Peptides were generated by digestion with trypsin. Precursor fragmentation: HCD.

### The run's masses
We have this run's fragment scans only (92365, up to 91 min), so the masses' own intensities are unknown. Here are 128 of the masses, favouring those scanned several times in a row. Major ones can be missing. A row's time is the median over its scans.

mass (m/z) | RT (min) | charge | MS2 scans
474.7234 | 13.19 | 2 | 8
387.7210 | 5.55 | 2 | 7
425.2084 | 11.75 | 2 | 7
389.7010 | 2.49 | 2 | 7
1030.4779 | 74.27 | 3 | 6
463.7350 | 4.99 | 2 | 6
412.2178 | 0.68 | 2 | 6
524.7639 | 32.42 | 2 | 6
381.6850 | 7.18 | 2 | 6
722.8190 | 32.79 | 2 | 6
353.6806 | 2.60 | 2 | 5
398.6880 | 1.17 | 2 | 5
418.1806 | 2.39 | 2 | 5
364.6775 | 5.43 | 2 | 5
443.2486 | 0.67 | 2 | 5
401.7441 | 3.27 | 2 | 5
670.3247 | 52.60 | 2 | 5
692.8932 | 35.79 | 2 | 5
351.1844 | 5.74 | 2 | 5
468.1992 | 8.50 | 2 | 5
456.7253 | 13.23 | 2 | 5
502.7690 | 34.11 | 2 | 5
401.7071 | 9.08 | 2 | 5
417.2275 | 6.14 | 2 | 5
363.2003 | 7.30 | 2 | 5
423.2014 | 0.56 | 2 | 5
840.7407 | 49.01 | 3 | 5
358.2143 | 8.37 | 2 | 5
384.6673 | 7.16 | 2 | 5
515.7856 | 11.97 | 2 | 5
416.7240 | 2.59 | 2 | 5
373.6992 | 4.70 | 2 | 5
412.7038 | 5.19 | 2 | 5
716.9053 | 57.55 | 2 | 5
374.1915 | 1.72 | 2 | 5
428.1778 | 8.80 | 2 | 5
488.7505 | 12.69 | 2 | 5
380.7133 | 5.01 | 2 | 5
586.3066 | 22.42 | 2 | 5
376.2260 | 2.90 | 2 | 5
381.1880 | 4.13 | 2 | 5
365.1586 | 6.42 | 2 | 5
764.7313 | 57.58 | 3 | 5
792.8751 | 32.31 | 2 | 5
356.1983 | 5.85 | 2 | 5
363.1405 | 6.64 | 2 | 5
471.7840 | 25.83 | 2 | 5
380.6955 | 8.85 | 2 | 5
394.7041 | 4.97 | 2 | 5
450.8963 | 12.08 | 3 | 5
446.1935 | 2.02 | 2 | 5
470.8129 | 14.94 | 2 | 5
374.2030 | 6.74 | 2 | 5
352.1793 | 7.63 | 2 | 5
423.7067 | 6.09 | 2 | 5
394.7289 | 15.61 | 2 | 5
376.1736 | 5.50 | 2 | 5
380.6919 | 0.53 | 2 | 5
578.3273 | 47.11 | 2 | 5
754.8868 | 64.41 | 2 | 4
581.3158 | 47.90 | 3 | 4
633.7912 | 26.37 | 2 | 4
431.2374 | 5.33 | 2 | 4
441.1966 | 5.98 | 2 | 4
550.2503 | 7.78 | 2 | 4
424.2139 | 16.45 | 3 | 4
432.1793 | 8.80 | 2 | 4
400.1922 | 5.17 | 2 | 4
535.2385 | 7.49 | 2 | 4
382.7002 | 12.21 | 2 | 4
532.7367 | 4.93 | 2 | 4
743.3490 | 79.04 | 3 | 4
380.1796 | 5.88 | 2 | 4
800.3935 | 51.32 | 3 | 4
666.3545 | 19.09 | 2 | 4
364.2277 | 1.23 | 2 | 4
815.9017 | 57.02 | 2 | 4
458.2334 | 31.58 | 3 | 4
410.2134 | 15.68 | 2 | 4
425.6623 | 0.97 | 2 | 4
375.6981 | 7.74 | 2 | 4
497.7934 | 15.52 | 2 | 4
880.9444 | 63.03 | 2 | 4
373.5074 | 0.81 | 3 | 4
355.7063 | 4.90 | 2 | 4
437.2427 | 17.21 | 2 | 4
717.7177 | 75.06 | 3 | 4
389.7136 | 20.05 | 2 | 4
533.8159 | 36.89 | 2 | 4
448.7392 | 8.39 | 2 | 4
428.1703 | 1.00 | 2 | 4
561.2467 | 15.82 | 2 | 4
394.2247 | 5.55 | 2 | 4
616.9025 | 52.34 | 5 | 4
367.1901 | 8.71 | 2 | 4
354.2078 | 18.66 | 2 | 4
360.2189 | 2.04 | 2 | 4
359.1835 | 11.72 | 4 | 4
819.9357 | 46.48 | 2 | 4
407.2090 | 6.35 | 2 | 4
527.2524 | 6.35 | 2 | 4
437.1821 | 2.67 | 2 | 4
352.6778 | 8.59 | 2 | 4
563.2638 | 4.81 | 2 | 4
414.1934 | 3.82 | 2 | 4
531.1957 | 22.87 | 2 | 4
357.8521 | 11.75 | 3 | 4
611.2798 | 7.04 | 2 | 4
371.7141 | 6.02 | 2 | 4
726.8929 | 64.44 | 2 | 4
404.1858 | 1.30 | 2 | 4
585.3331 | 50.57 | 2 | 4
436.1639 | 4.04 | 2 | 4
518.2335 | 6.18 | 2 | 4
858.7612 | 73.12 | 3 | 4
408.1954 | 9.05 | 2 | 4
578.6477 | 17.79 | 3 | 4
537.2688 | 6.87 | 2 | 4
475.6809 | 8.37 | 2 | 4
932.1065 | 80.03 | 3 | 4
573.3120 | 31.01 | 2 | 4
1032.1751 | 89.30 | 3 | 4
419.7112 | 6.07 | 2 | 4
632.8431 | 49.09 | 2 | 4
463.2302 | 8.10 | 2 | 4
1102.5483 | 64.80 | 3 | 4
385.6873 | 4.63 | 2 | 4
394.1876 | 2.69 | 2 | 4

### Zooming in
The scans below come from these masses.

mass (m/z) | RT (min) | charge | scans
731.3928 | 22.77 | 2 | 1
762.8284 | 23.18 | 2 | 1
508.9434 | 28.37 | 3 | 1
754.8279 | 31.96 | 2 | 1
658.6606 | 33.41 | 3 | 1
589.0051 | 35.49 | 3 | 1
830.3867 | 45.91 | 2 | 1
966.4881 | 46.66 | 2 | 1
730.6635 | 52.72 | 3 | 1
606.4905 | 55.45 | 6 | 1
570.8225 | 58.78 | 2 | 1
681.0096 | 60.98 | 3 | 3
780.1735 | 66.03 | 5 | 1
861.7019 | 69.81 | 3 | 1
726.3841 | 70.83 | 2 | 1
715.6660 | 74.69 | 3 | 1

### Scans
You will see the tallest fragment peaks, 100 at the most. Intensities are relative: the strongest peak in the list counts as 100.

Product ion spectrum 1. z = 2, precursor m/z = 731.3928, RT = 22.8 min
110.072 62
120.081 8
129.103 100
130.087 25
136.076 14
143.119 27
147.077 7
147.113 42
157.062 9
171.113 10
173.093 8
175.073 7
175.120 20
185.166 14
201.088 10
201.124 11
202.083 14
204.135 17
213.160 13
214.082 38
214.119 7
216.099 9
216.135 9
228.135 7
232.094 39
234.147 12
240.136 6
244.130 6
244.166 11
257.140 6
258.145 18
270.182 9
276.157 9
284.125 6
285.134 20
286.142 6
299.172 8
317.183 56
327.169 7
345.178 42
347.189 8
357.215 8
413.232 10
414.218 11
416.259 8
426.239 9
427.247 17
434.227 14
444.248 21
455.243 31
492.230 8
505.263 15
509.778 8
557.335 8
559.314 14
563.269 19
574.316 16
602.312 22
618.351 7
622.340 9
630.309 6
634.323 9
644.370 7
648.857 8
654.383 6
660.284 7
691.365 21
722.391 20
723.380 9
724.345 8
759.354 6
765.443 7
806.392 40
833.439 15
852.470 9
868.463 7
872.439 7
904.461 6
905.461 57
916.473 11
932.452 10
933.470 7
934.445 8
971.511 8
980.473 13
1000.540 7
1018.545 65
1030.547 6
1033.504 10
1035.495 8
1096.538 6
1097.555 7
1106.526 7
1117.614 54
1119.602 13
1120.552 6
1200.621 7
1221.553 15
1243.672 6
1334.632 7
Likeliest peptide: SSGIVLVDKSEAEK (99%)
Fragment matches: 147.11 [y1], 276.16 [y2], 563.27 [y5], 691.37 [y6], 806.39 [y7], 905.46 [y8], 1018.55 [y9], 509.78 [y9^2+], 1117.61 [y10], 559.31 [y10^2+], 644.37 [y12^2+], 175.07 [b2], 232.09 [b3], 345.18 [b4], 444.25 [b5], 557.34 [b6], 129.10 [y1-H2O], 130.09 [y1-NH3], 258.15 [y2-H2O], 1000.54 [y9-H2O], 157.06 [b2-H2O], 214.08 [b3-H2O], 327.17 [b4-H2O], 426.24 [b5-H2O], 147.08 [a2], 317.18 [a4], 722.39 [prec-H2O^2+], 270.18 [GIV internal], 357.22 [SGIV internal]

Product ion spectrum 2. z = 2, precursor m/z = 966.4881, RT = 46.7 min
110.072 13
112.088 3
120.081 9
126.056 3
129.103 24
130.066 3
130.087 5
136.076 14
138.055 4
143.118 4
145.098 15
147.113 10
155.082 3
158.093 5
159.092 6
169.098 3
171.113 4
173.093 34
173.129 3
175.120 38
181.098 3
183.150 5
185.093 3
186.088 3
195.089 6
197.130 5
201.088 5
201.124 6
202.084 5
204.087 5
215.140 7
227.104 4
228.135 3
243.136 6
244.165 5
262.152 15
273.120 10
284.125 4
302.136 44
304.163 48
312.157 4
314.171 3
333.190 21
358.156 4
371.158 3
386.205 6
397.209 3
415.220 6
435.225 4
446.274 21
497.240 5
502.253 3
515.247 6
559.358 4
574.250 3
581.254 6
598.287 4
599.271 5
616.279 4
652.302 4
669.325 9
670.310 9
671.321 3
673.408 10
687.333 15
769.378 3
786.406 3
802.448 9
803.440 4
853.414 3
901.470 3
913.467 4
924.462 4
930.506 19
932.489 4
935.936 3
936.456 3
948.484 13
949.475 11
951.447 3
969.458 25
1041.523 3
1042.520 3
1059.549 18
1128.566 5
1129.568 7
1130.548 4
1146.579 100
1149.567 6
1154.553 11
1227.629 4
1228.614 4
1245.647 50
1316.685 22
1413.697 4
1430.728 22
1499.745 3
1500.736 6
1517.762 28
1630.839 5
Likeliest peptide: TAELSNAVSEQENILASR (99%)
Fragment matches: 175.12 [y1], 262.15 [y2], 333.19 [y3], 446.27 [y4], 559.36 [y5], 673.41 [y6], 802.45 [y7], 930.51 [y8], 1059.55 [y9], 1146.58 [y10], 1245.65 [y11], 1316.69 [y12], 1430.73 [y13], 1517.76 [y14], 1630.84 [y15], 173.09 [b2], 302.14 [b3], 415.22 [b4], 502.25 [b5], 687.33 [b7], 786.41 [b8], 158.09 [y1-NH3], 1042.52 [y9-NH3], 1128.57 [y10-H2O], 1227.63 [y11-H2O], 1228.61 [y11-NH3], 1413.70 [y13-NH3], 1499.75 [y14-H2O], 1500.74 [y14-NH3], 155.08 [b2-H2O], 284.13 [b3-H2O], 397.21 [b4-H2O], 598.29 [b6-H2O], 599.27 [b6-NH3], 669.33 [b7-H2O], 670.31 [b7-NH3], 769.38 [b8-NH3], 145.10 [a2], 143.12 [AV-CO internal], 171.11 [AV internal], 173.13 [LS-CO internal], 186.09 [NA internal], 201.09 [AE internal], 201.12 [LS internal], 202.08 [SN internal], 215.14 [EL-CO internal], 228.14 [NI internal], 243.14 [EL internal], 273.12 [SNA internal], 314.17 [AEL internal], 386.21 [LSNA internal], 112.09 [immonium R-NH3], 1129.57 [y10-H2O M+1]

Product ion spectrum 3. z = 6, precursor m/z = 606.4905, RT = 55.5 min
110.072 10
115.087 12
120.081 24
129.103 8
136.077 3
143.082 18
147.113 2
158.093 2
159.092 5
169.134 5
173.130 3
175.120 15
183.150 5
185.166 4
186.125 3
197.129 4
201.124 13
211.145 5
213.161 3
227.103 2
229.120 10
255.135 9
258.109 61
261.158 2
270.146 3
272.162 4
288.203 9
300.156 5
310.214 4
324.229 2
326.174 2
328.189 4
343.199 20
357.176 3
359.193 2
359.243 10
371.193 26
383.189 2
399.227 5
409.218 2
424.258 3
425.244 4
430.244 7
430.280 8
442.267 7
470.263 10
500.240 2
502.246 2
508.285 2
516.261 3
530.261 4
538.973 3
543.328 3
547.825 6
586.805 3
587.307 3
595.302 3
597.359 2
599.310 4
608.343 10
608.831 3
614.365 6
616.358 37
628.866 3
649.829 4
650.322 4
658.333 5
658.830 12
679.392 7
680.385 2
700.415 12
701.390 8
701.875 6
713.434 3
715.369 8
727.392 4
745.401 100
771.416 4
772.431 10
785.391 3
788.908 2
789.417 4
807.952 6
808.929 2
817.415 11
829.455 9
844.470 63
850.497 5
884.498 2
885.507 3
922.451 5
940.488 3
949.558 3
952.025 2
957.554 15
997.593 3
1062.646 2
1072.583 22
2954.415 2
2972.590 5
Likeliest peptide: NAESRLNHHLSGLFGVSSLAWTGHLVHVAIPASR (99%)
Fragment matches: 175.12 [y1], 430.24 [y4], 543.33 [y5], 272.16 [y5^2+], 614.37 [y6], 713.43 [y7], 850.50 [y8], 949.56 [y9], 1062.65 [y10], 628.87 [y12^2+], 679.39 [y13^2+], 772.43 [y14^2+], 807.95 [y15^2+], 538.97 [y15^3+], 785.39 [b7], 922.45 [b8], 530.26 [b9^2+], 586.81 [b10^2+], 658.83 [b12^2+], 715.37 [b13^2+], 788.91 [b14^2+], 817.42 [b15^2+], 649.83 [b12-H2O^2+], 650.32 [b12-NH3^2+], 158.09 [a2], 359.19 [SSLA internal], 110.07 [immonium H], 120.08 [immonium F], 159.09 [immonium W], 587.31 [b10^2+ M+1], 789.42 [b14^2+ M+1]

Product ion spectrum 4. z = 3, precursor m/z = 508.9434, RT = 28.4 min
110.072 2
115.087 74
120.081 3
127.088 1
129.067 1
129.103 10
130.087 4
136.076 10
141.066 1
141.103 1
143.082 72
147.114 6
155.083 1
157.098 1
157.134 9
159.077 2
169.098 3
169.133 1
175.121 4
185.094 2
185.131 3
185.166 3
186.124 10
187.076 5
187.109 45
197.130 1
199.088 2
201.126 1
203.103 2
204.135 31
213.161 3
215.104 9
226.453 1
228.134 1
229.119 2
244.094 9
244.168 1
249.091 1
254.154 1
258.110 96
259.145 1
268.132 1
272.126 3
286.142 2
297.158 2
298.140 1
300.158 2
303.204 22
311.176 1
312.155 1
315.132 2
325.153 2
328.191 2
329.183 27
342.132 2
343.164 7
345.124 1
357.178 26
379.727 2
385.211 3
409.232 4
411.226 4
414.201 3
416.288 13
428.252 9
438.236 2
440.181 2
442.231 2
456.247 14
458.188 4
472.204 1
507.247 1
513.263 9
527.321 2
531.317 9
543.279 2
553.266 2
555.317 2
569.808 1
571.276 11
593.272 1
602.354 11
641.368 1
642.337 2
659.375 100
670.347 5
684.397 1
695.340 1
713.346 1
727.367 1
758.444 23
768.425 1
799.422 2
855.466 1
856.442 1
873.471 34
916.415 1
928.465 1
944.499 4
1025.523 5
Likeliest peptide: AITTLPEDFKPHR (90%)
Fragment matches: 175.12 [y1], 409.23 [y3], 684.40 [y5], 799.42 [y6], 928.47 [y7], 1025.52 [y8], 513.26 [y8^2+], 569.81 [y9^2+], 185.13 [b2], 157.13 [a2], 110.07 [immonium H], 120.08 [immonium F]

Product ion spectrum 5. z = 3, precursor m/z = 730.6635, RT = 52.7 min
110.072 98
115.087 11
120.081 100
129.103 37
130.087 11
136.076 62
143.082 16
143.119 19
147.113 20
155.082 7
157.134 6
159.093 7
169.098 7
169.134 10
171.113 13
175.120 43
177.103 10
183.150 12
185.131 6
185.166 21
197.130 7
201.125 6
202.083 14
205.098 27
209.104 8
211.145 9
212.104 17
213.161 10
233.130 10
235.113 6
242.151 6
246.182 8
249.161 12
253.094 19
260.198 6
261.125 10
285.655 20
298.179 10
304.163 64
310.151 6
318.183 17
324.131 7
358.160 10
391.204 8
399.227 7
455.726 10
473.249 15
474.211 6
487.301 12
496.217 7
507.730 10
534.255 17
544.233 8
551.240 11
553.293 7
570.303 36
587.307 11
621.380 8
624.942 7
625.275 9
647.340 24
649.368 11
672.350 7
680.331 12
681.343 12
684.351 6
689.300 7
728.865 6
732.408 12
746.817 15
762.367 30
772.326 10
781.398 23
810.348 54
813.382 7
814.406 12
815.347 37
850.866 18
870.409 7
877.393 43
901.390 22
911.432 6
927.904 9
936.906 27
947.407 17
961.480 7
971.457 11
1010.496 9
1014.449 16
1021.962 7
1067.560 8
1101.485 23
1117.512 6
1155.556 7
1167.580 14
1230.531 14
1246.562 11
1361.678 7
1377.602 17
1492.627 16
Likeliest peptide: FGIATAHDFESHDDITEER (99%)
Fragment matches: 175.12 [y1], 304.16 [y2], 534.26 [y4], 647.34 [y5], 762.37 [y6], 877.39 [y7], 1014.45 [y8], 507.73 [y8^2+], 1101.49 [y9], 1230.53 [y10], 1377.60 [y11], 689.30 [y11^2+], 1492.63 [y12], 746.82 [y12^2+], 815.35 [y13^2+], 850.87 [y14^2+], 901.39 [y15^2+], 936.91 [y16^2+], 624.94 [y16^3+], 1021.96 [y18^2+], 205.10 [b2], 318.18 [b3], 772.33 [b14^2+], 927.90 [y16-H2O^2+], 177.10 [a2], 143.12 [GI-CO internal], 157.13 [IA-CO internal], 171.11 [GI internal], 185.13 [IA internal], 209.10 [AH internal], 242.15 [GIA internal], 253.09 [HD internal], 310.15 [TAH internal], 324.13 [AHD internal], 110.07 [immonium H], 120.08 [immonium F], 625.28 [y16^3+ M+1]

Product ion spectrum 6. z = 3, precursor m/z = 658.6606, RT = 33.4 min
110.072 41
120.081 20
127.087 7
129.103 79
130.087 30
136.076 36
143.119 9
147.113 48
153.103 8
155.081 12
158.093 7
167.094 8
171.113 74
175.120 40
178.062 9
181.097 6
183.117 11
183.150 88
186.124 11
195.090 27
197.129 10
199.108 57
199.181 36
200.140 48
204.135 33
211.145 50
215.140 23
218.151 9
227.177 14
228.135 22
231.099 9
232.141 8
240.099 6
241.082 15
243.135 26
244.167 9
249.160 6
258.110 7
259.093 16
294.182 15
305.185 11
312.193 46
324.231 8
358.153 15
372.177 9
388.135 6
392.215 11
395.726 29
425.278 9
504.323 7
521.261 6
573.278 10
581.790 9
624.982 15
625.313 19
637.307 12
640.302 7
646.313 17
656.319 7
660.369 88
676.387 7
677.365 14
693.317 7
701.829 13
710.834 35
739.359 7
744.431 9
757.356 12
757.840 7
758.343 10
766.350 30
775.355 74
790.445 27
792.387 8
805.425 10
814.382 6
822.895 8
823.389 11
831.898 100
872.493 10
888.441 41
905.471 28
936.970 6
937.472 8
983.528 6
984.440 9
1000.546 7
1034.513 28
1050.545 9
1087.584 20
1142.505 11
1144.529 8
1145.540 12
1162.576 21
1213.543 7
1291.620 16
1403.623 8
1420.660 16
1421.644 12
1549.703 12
Likeliest peptide: TPIIEEEQEDLRESTGK (99%)
Fragment matches: 147.11 [y1], 204.14 [y2], 305.19 [y3], 392.22 [y4], 521.26 [y5], 677.37 [y6], 790.45 [y7], 395.73 [y7^2+], 905.47 [y8], 1034.51 [y9], 1162.58 [y10], 581.79 [y10^2+], 1291.62 [y11], 646.31 [y11^2+], 1420.66 [y12], 710.83 [y12^2+], 1549.70 [y13], 775.36 [y13^2+], 831.90 [y14^2+], 888.44 [y15^2+], 936.97 [y16^2+], 624.98 [y16^3+], 199.11 [b2], 312.19 [b3], 425.28 [b4], 129.10 [y1-H2O], 130.09 [y1-NH3], 186.12 [y2-H2O], 1145.54 [y10-NH3], 573.28 [y10-NH3^2+], 637.31 [y11-H2O^2+], 1403.62 [y12-NH3], 701.83 [y12-H2O^2+], 766.35 [y13-H2O^2+], 822.90 [y14-H2O^2+], 823.39 [y14-NH3^2+], 181.10 [b2-H2O], 294.18 [b3-H2O], 171.11 [a2], 183.15 [PI-CO internal], 199.18 [II-CO internal], 211.15 [PI internal], 215.14 [IE-CO internal], 227.18 [II internal], 231.10 [EE-CO internal], 240.10 [EQ-H2O internal], 241.08 [EE-H2O internal], 243.14 [IE internal], 258.11 [EQ internal], 259.09 [EE internal], 324.23 [PII internal], 372.18 [IEE internal], 388.14 [EEE internal], 625.31 [y16^3+ M+1], 937.47 [y16^2+ M+1]

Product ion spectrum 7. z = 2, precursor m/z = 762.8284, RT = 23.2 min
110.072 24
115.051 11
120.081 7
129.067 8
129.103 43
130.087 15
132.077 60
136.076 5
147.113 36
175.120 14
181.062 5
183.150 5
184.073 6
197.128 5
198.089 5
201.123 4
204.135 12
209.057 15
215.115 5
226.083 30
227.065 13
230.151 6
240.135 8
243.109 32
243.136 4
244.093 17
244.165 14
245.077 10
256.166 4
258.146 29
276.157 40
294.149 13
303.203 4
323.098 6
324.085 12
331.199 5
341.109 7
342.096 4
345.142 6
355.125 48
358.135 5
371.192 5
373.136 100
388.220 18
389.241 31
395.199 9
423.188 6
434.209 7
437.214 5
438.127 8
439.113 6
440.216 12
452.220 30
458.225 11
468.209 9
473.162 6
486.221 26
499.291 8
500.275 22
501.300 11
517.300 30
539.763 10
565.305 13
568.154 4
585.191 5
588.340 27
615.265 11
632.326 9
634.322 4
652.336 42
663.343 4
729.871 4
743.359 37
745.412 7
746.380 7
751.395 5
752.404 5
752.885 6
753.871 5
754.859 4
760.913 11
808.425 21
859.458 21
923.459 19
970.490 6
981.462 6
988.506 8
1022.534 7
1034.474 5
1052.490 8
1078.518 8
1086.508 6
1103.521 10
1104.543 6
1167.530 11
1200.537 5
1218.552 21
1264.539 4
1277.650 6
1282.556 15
Likeliest peptide: NQDDEDGVSLGTM[Oxidation]K (99%)
Fragment matches: 147.11 [y1], 294.15 [y2], 395.20 [y3], 452.22 [y4], 565.31 [y5], 652.34 [y6], 751.40 [y7], 808.43 [y8], 923.46 [y9], 1052.49 [y10], 1167.53 [y11], 1282.56 [y12], 243.11 [b2], 358.14 [b3], 473.16 [b4], 129.10 [y1-H2O], 130.09 [y1-NH3], 230.15 [y2-CH4SO], 331.20 [y3-CH4SO], 388.22 [y4-CH4SO], 434.21 [y4-H2O], 588.34 [y6-CH4SO], 634.32 [y6-H2O], 859.46 [y9-CH4SO], 1034.47 [y10-H2O], 1103.52 [y11-CH4SO], 1218.55 [y12-CH4SO], 1264.54 [y12-H2O], 226.08 [b2-NH3], 341.11 [b3-NH3], 215.12 [a2], 240.14 [SLG-H2O internal], 258.15 [SLG internal]

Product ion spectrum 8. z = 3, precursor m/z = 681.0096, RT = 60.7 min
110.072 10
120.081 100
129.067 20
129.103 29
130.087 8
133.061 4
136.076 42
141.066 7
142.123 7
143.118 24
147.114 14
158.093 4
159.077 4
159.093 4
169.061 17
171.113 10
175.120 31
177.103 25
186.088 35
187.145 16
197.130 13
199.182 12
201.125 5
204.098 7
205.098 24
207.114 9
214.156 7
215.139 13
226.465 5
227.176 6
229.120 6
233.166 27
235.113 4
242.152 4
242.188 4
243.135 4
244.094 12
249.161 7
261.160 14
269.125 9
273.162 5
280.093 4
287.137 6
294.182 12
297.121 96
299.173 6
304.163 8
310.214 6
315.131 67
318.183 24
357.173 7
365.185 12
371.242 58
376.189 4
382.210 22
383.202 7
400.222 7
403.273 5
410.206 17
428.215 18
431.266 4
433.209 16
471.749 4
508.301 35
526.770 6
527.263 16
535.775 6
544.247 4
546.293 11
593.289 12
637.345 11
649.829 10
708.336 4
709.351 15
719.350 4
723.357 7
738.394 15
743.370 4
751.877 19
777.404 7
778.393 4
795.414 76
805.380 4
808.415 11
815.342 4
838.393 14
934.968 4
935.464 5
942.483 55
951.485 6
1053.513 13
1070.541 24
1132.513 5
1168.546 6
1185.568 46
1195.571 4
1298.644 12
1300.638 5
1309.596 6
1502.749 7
Likeliest peptide: unidentified

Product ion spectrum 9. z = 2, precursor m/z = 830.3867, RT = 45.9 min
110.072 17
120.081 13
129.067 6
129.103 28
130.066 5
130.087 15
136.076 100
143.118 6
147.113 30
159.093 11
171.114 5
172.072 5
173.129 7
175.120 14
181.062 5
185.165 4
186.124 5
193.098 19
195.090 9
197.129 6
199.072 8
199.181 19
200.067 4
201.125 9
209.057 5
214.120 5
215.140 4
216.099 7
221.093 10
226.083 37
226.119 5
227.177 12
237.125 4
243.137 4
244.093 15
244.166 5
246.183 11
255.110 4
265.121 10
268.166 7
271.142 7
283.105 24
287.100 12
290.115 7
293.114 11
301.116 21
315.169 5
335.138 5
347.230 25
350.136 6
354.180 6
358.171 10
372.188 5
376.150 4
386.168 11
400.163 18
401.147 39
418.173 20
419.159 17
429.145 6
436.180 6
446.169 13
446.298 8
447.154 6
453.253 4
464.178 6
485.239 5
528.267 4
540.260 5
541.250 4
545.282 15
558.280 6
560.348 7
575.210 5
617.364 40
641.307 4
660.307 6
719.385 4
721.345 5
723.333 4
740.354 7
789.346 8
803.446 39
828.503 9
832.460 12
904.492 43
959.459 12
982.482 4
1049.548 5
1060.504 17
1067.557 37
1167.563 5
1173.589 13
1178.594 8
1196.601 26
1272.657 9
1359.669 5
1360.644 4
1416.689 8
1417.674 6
Likeliest peptide: ENGYEYTWGNVTVK (99%)
Fragment matches: 147.11 [y1], 246.18 [y2], 347.23 [y3], 446.30 [y4], 560.35 [y5], 617.36 [y6], 803.45 [y7], 904.49 [y8], 1067.56 [y9], 1196.60 [y10], 1359.67 [y11], 1416.69 [y12], 244.09 [b2], 301.12 [b3], 464.18 [b4], 129.10 [y1-H2O], 130.09 [y1-NH3], 1049.55 [y9-H2O], 1178.59 [y10-H2O], 226.08 [b2-H2O], 283.11 [b3-H2O], 446.17 [b4-H2O], 447.15 [b4-NH3], 575.21 [b5-H2O], 216.10 [a2], 172.07 [NG internal], 173.13 [VT-CO internal], 186.12 [NV-CO internal], 193.10 [GY-CO internal], 201.13 [VT internal], 214.12 [NV internal], 221.09 [GY internal], 237.13 [YT-CO internal], 265.12 [YT internal], 271.14 [GNV internal], 293.11 [YE internal], 315.17 [NVT internal], 335.14 [NGY internal], 350.14 [GYE internal], 372.19 [GNVT internal], 136.08 [immonium Y], 159.09 [immonium W]

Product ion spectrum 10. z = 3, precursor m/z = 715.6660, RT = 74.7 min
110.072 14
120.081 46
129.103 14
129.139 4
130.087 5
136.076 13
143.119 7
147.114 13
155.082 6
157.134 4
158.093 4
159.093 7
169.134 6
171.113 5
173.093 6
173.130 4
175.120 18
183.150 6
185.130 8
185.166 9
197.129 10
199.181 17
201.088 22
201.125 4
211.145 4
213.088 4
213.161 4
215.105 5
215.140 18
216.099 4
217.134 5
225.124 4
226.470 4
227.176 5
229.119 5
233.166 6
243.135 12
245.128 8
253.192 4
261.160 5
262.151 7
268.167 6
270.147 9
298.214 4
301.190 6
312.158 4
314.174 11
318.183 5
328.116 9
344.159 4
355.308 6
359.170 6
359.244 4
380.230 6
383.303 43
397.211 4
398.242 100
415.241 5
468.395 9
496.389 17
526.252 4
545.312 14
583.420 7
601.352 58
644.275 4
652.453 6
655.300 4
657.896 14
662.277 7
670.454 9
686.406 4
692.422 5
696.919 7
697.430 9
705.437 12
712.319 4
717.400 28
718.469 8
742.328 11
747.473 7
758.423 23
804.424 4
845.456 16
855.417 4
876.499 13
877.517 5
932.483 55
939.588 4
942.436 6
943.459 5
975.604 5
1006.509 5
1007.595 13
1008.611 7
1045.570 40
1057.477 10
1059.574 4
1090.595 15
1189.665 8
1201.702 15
Likeliest peptide: QAFDEAIAELDSLSEESYK (90%)
Fragment matches: 147.11 [y1], 397.21 [y3], 526.25 [y4], 655.30 [y5], 742.33 [y6], 855.42 [y7], 942.44 [y8], 1057.48 [y9], 662.28 [b6], 129.10 [y1-H2O], 130.09 [y1-NH3], 644.28 [b6-H2O], 120.08 [immonium F], 136.08 [immonium Y]
Likely co-fragmented peptide: ELVDVEQFLLAR (2+, m/z 716.40): 175.12 [y1], 243.14 [b2], 359.24 [y3], 876.50 [y7], 1090.60 [y9], 1189.67 [y10]

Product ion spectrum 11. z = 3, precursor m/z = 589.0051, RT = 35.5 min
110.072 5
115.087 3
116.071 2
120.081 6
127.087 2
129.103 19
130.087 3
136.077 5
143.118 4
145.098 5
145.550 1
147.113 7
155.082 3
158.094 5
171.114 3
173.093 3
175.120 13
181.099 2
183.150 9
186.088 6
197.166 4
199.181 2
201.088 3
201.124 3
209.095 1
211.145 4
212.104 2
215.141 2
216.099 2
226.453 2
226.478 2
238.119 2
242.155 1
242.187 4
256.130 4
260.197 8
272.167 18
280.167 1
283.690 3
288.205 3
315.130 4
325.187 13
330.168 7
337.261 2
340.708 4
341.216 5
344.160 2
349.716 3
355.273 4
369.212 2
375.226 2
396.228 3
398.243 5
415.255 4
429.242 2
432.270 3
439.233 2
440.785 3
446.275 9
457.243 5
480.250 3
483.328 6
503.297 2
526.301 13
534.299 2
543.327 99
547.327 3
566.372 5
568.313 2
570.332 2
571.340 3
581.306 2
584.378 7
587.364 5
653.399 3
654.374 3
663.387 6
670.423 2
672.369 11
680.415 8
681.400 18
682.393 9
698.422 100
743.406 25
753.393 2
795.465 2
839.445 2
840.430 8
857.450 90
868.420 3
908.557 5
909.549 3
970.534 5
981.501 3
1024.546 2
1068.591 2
Likeliest peptide: KLIGATNPLNAEPGTIR (99%)
Fragment matches: 175.12 [y1], 288.21 [y2], 446.28 [y4], 543.33 [y5], 272.17 [y5^2+], 672.37 [y6], 743.41 [y7], 857.45 [y8], 970.53 [y9], 534.30 [y10^2+], 242.19 [b2], 355.27 [b3], 483.33 [b5], 584.38 [b6], 698.42 [b7], 349.72 [b7^2+], 795.47 [b8], 398.24 [b8^2+], 908.56 [b9], 547.33 [b11^2+], 158.09 [y1-NH3], 429.24 [y4-NH3], 526.30 [y5-NH3], 839.45 [y8-H2O], 840.43 [y8-NH3], 337.26 [b3-H2O], 566.37 [b6-H2O], 283.69 [b6-H2O^2+], 680.42 [b7-H2O], 681.40 [b7-NH3], 340.71 [b7-H2O^2+], 503.30 [b10-NH3^2+], 670.42 [a7], 127.09 [PG-CO internal], 143.12 [IG-CO internal], 145.10 [AT-CO internal], 155.08 [PG internal], 171.11 [IG internal], 173.09 [AT internal], 183.15 [PL-CO internal], 186.09 [NA internal], 201.09 [AE internal], 211.15 [PL internal], 212.10 [NP internal], 215.14 [TI internal], 216.10 [TN internal], 238.12 [PGT-H2O internal], 256.13 [PGT internal], 315.13 [NAE internal], 325.19 [NPL internal], 344.16 [GATN internal], 369.21 [PGTI internal], 396.23 [PLNA internal], 439.23 [NPLN internal]

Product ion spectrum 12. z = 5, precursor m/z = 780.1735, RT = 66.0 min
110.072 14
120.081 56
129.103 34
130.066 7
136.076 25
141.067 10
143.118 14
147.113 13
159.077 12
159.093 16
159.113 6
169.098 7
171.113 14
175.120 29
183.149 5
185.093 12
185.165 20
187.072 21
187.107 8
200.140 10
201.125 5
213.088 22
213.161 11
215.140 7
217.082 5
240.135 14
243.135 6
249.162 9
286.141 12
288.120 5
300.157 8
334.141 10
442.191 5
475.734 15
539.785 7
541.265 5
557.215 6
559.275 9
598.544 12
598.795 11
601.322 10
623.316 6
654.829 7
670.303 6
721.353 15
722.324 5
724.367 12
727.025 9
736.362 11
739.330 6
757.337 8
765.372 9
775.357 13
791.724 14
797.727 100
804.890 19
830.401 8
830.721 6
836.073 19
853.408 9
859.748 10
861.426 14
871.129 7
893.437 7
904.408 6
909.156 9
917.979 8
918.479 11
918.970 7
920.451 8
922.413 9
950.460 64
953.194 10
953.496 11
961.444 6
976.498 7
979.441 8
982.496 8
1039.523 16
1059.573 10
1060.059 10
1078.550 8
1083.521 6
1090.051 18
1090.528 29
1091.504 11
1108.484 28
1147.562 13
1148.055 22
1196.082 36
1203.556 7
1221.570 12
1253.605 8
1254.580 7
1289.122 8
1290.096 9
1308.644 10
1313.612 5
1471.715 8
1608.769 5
Likeliest peptide: VSAETASEFGELVADPDTNELLHYTEKPETFVSDR (99%)
Fragment matches: 175.12 [y1], 623.32 [y5], 724.37 [y6], 853.41 [y7], 950.46 [y8], 475.73 [y8^2+], 1078.55 [y9], 539.79 [y9^2+], 1308.64 [y11], 654.83 [y11^2+], 1471.72 [y12], 736.36 [y12^2+], 1608.77 [y13], 804.89 [y13^2+], 861.43 [y14^2+], 917.98 [y15^2+], 982.50 [y16^2+], 1039.52 [y17^2+], 1090.05 [y18^2+], 727.03 [y18^3+], 1147.56 [y19^2+], 765.37 [y19^3+], 1196.08 [y20^2+], 797.73 [y20^3+], 1253.61 [y21^2+], 836.07 [y21^3+], 1289.12 [y22^2+], 859.75 [y22^3+], 187.11 [b2], 559.28 [b6], 775.36 [b8], 922.41 [b9], 979.44 [b10], 1108.48 [b11], 1221.57 [b12], 169.10 [b2-H2O], 240.14 [b3-H2O], 541.27 [b6-H2O], 757.34 [b8-H2O], 904.41 [b9-H2O], 961.44 [b10-H2O], 1203.56 [b12-H2O], 159.11 [a2], 141.07 [SA-H2O internal], 143.12 [VA-CO internal], 159.08 [SA internal], 171.11 [VA internal], 185.09 [DP-CO internal], 185.17 [LV-CO internal], 187.07 [GE internal], 213.09 [DP internal], 213.16 [LV internal], 215.14 [EL-CO internal], 217.08 [SE internal], 243.14 [EL internal], 286.14 [VAD internal], 288.12 [SAE internal], 300.16 [GEL internal], 334.14 [EFG internal], 670.30 [PDTNEL internal], 110.07 [immonium H], 120.08 [immonium F], 136.08 [immonium Y], 918.48 [y15^2+ M+1], 1148.06 [y19^2+ M+1]

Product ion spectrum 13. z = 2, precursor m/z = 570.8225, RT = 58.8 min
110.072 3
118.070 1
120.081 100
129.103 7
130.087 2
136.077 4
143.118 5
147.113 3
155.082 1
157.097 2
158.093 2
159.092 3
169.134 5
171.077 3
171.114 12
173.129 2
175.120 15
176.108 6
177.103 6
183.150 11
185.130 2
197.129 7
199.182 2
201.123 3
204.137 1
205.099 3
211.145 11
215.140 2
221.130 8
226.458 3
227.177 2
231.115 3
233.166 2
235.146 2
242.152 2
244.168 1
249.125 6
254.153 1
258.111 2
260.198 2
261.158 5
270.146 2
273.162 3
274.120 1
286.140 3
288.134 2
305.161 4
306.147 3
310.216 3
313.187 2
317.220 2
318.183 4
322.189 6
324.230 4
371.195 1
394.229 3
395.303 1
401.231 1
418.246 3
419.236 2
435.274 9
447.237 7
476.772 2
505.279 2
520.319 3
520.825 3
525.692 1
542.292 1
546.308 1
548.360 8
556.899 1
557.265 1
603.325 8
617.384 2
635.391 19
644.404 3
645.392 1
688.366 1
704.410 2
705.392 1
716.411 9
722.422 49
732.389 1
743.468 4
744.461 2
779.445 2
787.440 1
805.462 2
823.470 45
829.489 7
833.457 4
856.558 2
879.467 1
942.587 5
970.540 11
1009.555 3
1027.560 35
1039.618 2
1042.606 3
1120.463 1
Likeliest peptide: LGFTSSILFR (99%)
Fragment matches: 175.12 [y1], 322.19 [y2], 435.27 [y3], 548.36 [y4], 635.39 [y5], 722.42 [y6], 823.47 [y7], 970.54 [y8], 1027.56 [y9], 171.11 [b2], 318.18 [b3], 419.24 [b4], 158.09 [y1-NH3], 305.16 [y2-NH3], 418.25 [y3-NH3], 617.38 [y5-H2O], 704.41 [y6-H2O], 705.39 [y6-NH3], 805.46 [y7-H2O], 476.77 [y8-H2O^2+], 1009.56 [y9-H2O], 505.28 [y9-H2O^2+], 688.37 [b7-H2O], 143.12 [a2], 173.13 [SI-CO internal], 177.10 [GF-CO internal], 199.18 [IL-CO internal], 201.12 [SI internal], 205.10 [GF internal], 221.13 [FT-CO internal], 227.18 [IL internal], 231.12 [FT-H2O internal], 249.13 [FT internal], 288.13 [GFT-H2O internal], 306.15 [GFT internal], 120.08 [immonium F]
Likely co-fragmented peptide: VPLILGVWGGK (2+, m/z 569.85): 147.11 [y1], 197.13 [b2], 204.14 [y2], 261.16 [y3], 310.22 [b3], 447.24 [y4], 546.31 [y5], 603.33 [y6], 716.41 [y7], 942.59 [y9]

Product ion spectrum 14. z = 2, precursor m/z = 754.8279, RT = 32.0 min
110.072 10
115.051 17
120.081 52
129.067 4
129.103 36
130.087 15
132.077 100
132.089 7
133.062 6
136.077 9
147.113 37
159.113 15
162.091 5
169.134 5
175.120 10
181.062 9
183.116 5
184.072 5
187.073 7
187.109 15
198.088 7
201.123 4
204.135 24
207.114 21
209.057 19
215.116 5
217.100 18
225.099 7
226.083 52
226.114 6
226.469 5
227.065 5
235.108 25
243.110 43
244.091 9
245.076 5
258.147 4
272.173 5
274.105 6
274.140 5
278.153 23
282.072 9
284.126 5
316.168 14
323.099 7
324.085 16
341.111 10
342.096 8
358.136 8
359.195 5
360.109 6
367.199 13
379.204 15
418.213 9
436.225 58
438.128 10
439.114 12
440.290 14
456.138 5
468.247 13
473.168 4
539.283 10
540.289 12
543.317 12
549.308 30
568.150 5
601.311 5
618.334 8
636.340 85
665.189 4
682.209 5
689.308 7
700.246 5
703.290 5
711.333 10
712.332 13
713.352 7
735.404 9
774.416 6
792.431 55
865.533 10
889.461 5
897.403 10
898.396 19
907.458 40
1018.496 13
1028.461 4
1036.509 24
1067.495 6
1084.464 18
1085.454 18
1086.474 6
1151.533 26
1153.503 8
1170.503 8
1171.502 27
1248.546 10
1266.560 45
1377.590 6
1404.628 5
Compared with scan 7, this peptide measures about 16.00 Da lighter. Recurring here: scan 7's b2, b3, b4 and y1. Moved by the same mass: that scan's y2 to 278.15, y3 to 379.20, y4 to 436.23, y5 to 549.31, y6 to 636.34.
Likeliest peptide: NQDDEDGVSLGTMK (99%)
Fragment matches: 147.11 [y1], 278.15 [y2], 379.20 [y3], 436.23 [y4], 549.31 [y5], 636.34 [y6], 735.40 [y7], 792.43 [y8], 907.46 [y9], 1036.51 [y10], 1151.53 [y11], 1266.56 [y12], 243.11 [b2], 358.14 [b3], 473.17 [b4], 129.10 [y1-H2O], 130.09 [y1-NH3], 418.21 [y4-H2O], 618.33 [y6-H2O], 774.42 [y8-H2O], 889.46 [y9-H2O], 1018.50 [y10-H2O], 1248.55 [y12-H2O], 1377.59 [y13-NH3], 689.31 [y13-NH3^2+], 225.10 [b2-H2O], 226.08 [b2-NH3], 341.11 [b3-NH3], 456.14 [b4-NH3], 215.12 [a2], 159.11 [VS-CO internal], 187.11 [VS internal], 201.12 [SL internal], 227.07 [DE-H2O internal], 245.08 [DE internal], 258.15 [SLG internal], 359.20 [SLGT internal]

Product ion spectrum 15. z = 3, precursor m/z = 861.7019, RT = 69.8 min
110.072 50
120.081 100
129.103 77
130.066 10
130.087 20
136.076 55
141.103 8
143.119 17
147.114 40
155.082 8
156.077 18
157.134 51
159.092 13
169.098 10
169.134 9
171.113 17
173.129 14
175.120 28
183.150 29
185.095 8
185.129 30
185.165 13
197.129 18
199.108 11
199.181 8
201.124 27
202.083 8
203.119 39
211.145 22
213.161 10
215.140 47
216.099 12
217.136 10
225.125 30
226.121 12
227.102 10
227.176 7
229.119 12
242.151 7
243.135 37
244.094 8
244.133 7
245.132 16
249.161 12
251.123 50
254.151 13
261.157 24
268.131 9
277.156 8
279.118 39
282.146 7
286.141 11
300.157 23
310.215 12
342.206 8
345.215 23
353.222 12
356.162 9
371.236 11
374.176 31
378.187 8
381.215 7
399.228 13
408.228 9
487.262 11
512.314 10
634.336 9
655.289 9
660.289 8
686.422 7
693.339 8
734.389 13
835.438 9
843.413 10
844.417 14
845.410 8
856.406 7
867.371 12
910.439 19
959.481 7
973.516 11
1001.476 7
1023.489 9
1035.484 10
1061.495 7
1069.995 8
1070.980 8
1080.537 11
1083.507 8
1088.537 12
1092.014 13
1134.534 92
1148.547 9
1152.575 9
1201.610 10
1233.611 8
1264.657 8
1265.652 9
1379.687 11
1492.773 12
Likeliest peptide: unknown

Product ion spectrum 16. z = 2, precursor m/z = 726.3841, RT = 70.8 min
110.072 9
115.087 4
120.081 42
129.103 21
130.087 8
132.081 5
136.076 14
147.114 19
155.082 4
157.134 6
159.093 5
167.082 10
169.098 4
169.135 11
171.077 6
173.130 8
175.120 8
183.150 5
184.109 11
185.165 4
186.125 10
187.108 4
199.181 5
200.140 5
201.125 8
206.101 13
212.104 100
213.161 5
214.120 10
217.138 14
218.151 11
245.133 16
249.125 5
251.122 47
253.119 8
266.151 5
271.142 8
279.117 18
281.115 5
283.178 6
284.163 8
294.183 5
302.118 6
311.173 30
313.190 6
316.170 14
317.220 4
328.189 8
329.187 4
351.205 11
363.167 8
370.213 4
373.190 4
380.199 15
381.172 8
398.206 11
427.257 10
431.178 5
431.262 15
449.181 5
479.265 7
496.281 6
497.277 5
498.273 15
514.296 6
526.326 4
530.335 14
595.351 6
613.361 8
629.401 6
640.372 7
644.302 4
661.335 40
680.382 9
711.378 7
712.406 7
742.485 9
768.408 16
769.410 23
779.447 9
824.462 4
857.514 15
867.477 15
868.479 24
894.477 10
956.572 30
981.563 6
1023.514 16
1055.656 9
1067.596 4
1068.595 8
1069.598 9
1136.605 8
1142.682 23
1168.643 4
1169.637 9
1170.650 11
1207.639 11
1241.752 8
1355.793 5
Likeliest peptide: LMAIEDVFSITGR (99%)
Fragment matches: 175.12 [y1], 680.38 [y6], 779.45 [y7], 894.48 [y8], 1023.51 [y9], 1136.61 [y10], 1207.64 [y11], 245.13 [b2], 316.17 [b3], 661.34 [y12-NH3^2+], 217.14 [a2], 120.08 [immonium F]

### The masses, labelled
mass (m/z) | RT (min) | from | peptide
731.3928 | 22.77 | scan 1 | SSGIVLVDKSEAEK
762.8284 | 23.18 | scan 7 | NQDDEDGVSLGTM[Oxidation]K
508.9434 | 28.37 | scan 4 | AITTLPEDFKPHR
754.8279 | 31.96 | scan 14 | NQDDEDGVSLGTMK
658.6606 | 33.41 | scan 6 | TPIIEEEQEDLRESTGK
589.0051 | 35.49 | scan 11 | KLIGATNPLNAEPGTIR
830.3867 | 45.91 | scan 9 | ENGYEYTWGNVTVK
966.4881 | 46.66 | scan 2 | TAELSNAVSEQENILASR
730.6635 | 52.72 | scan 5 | FGIATAHDFESHDDITEER
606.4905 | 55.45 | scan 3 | NAESRLNHHLSGLFGVSSLAWTGHLVHVAIPASR
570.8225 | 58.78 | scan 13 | LGFTSSILFR
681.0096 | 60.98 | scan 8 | unassigned
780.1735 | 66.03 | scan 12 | VSAETASEFGELVADPDTNELLHYTEKPETFVSDR
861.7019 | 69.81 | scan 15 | unassigned
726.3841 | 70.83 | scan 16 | LMAIEDVFSITGR
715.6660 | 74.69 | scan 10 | QAFDEAIAELDSLSEESYK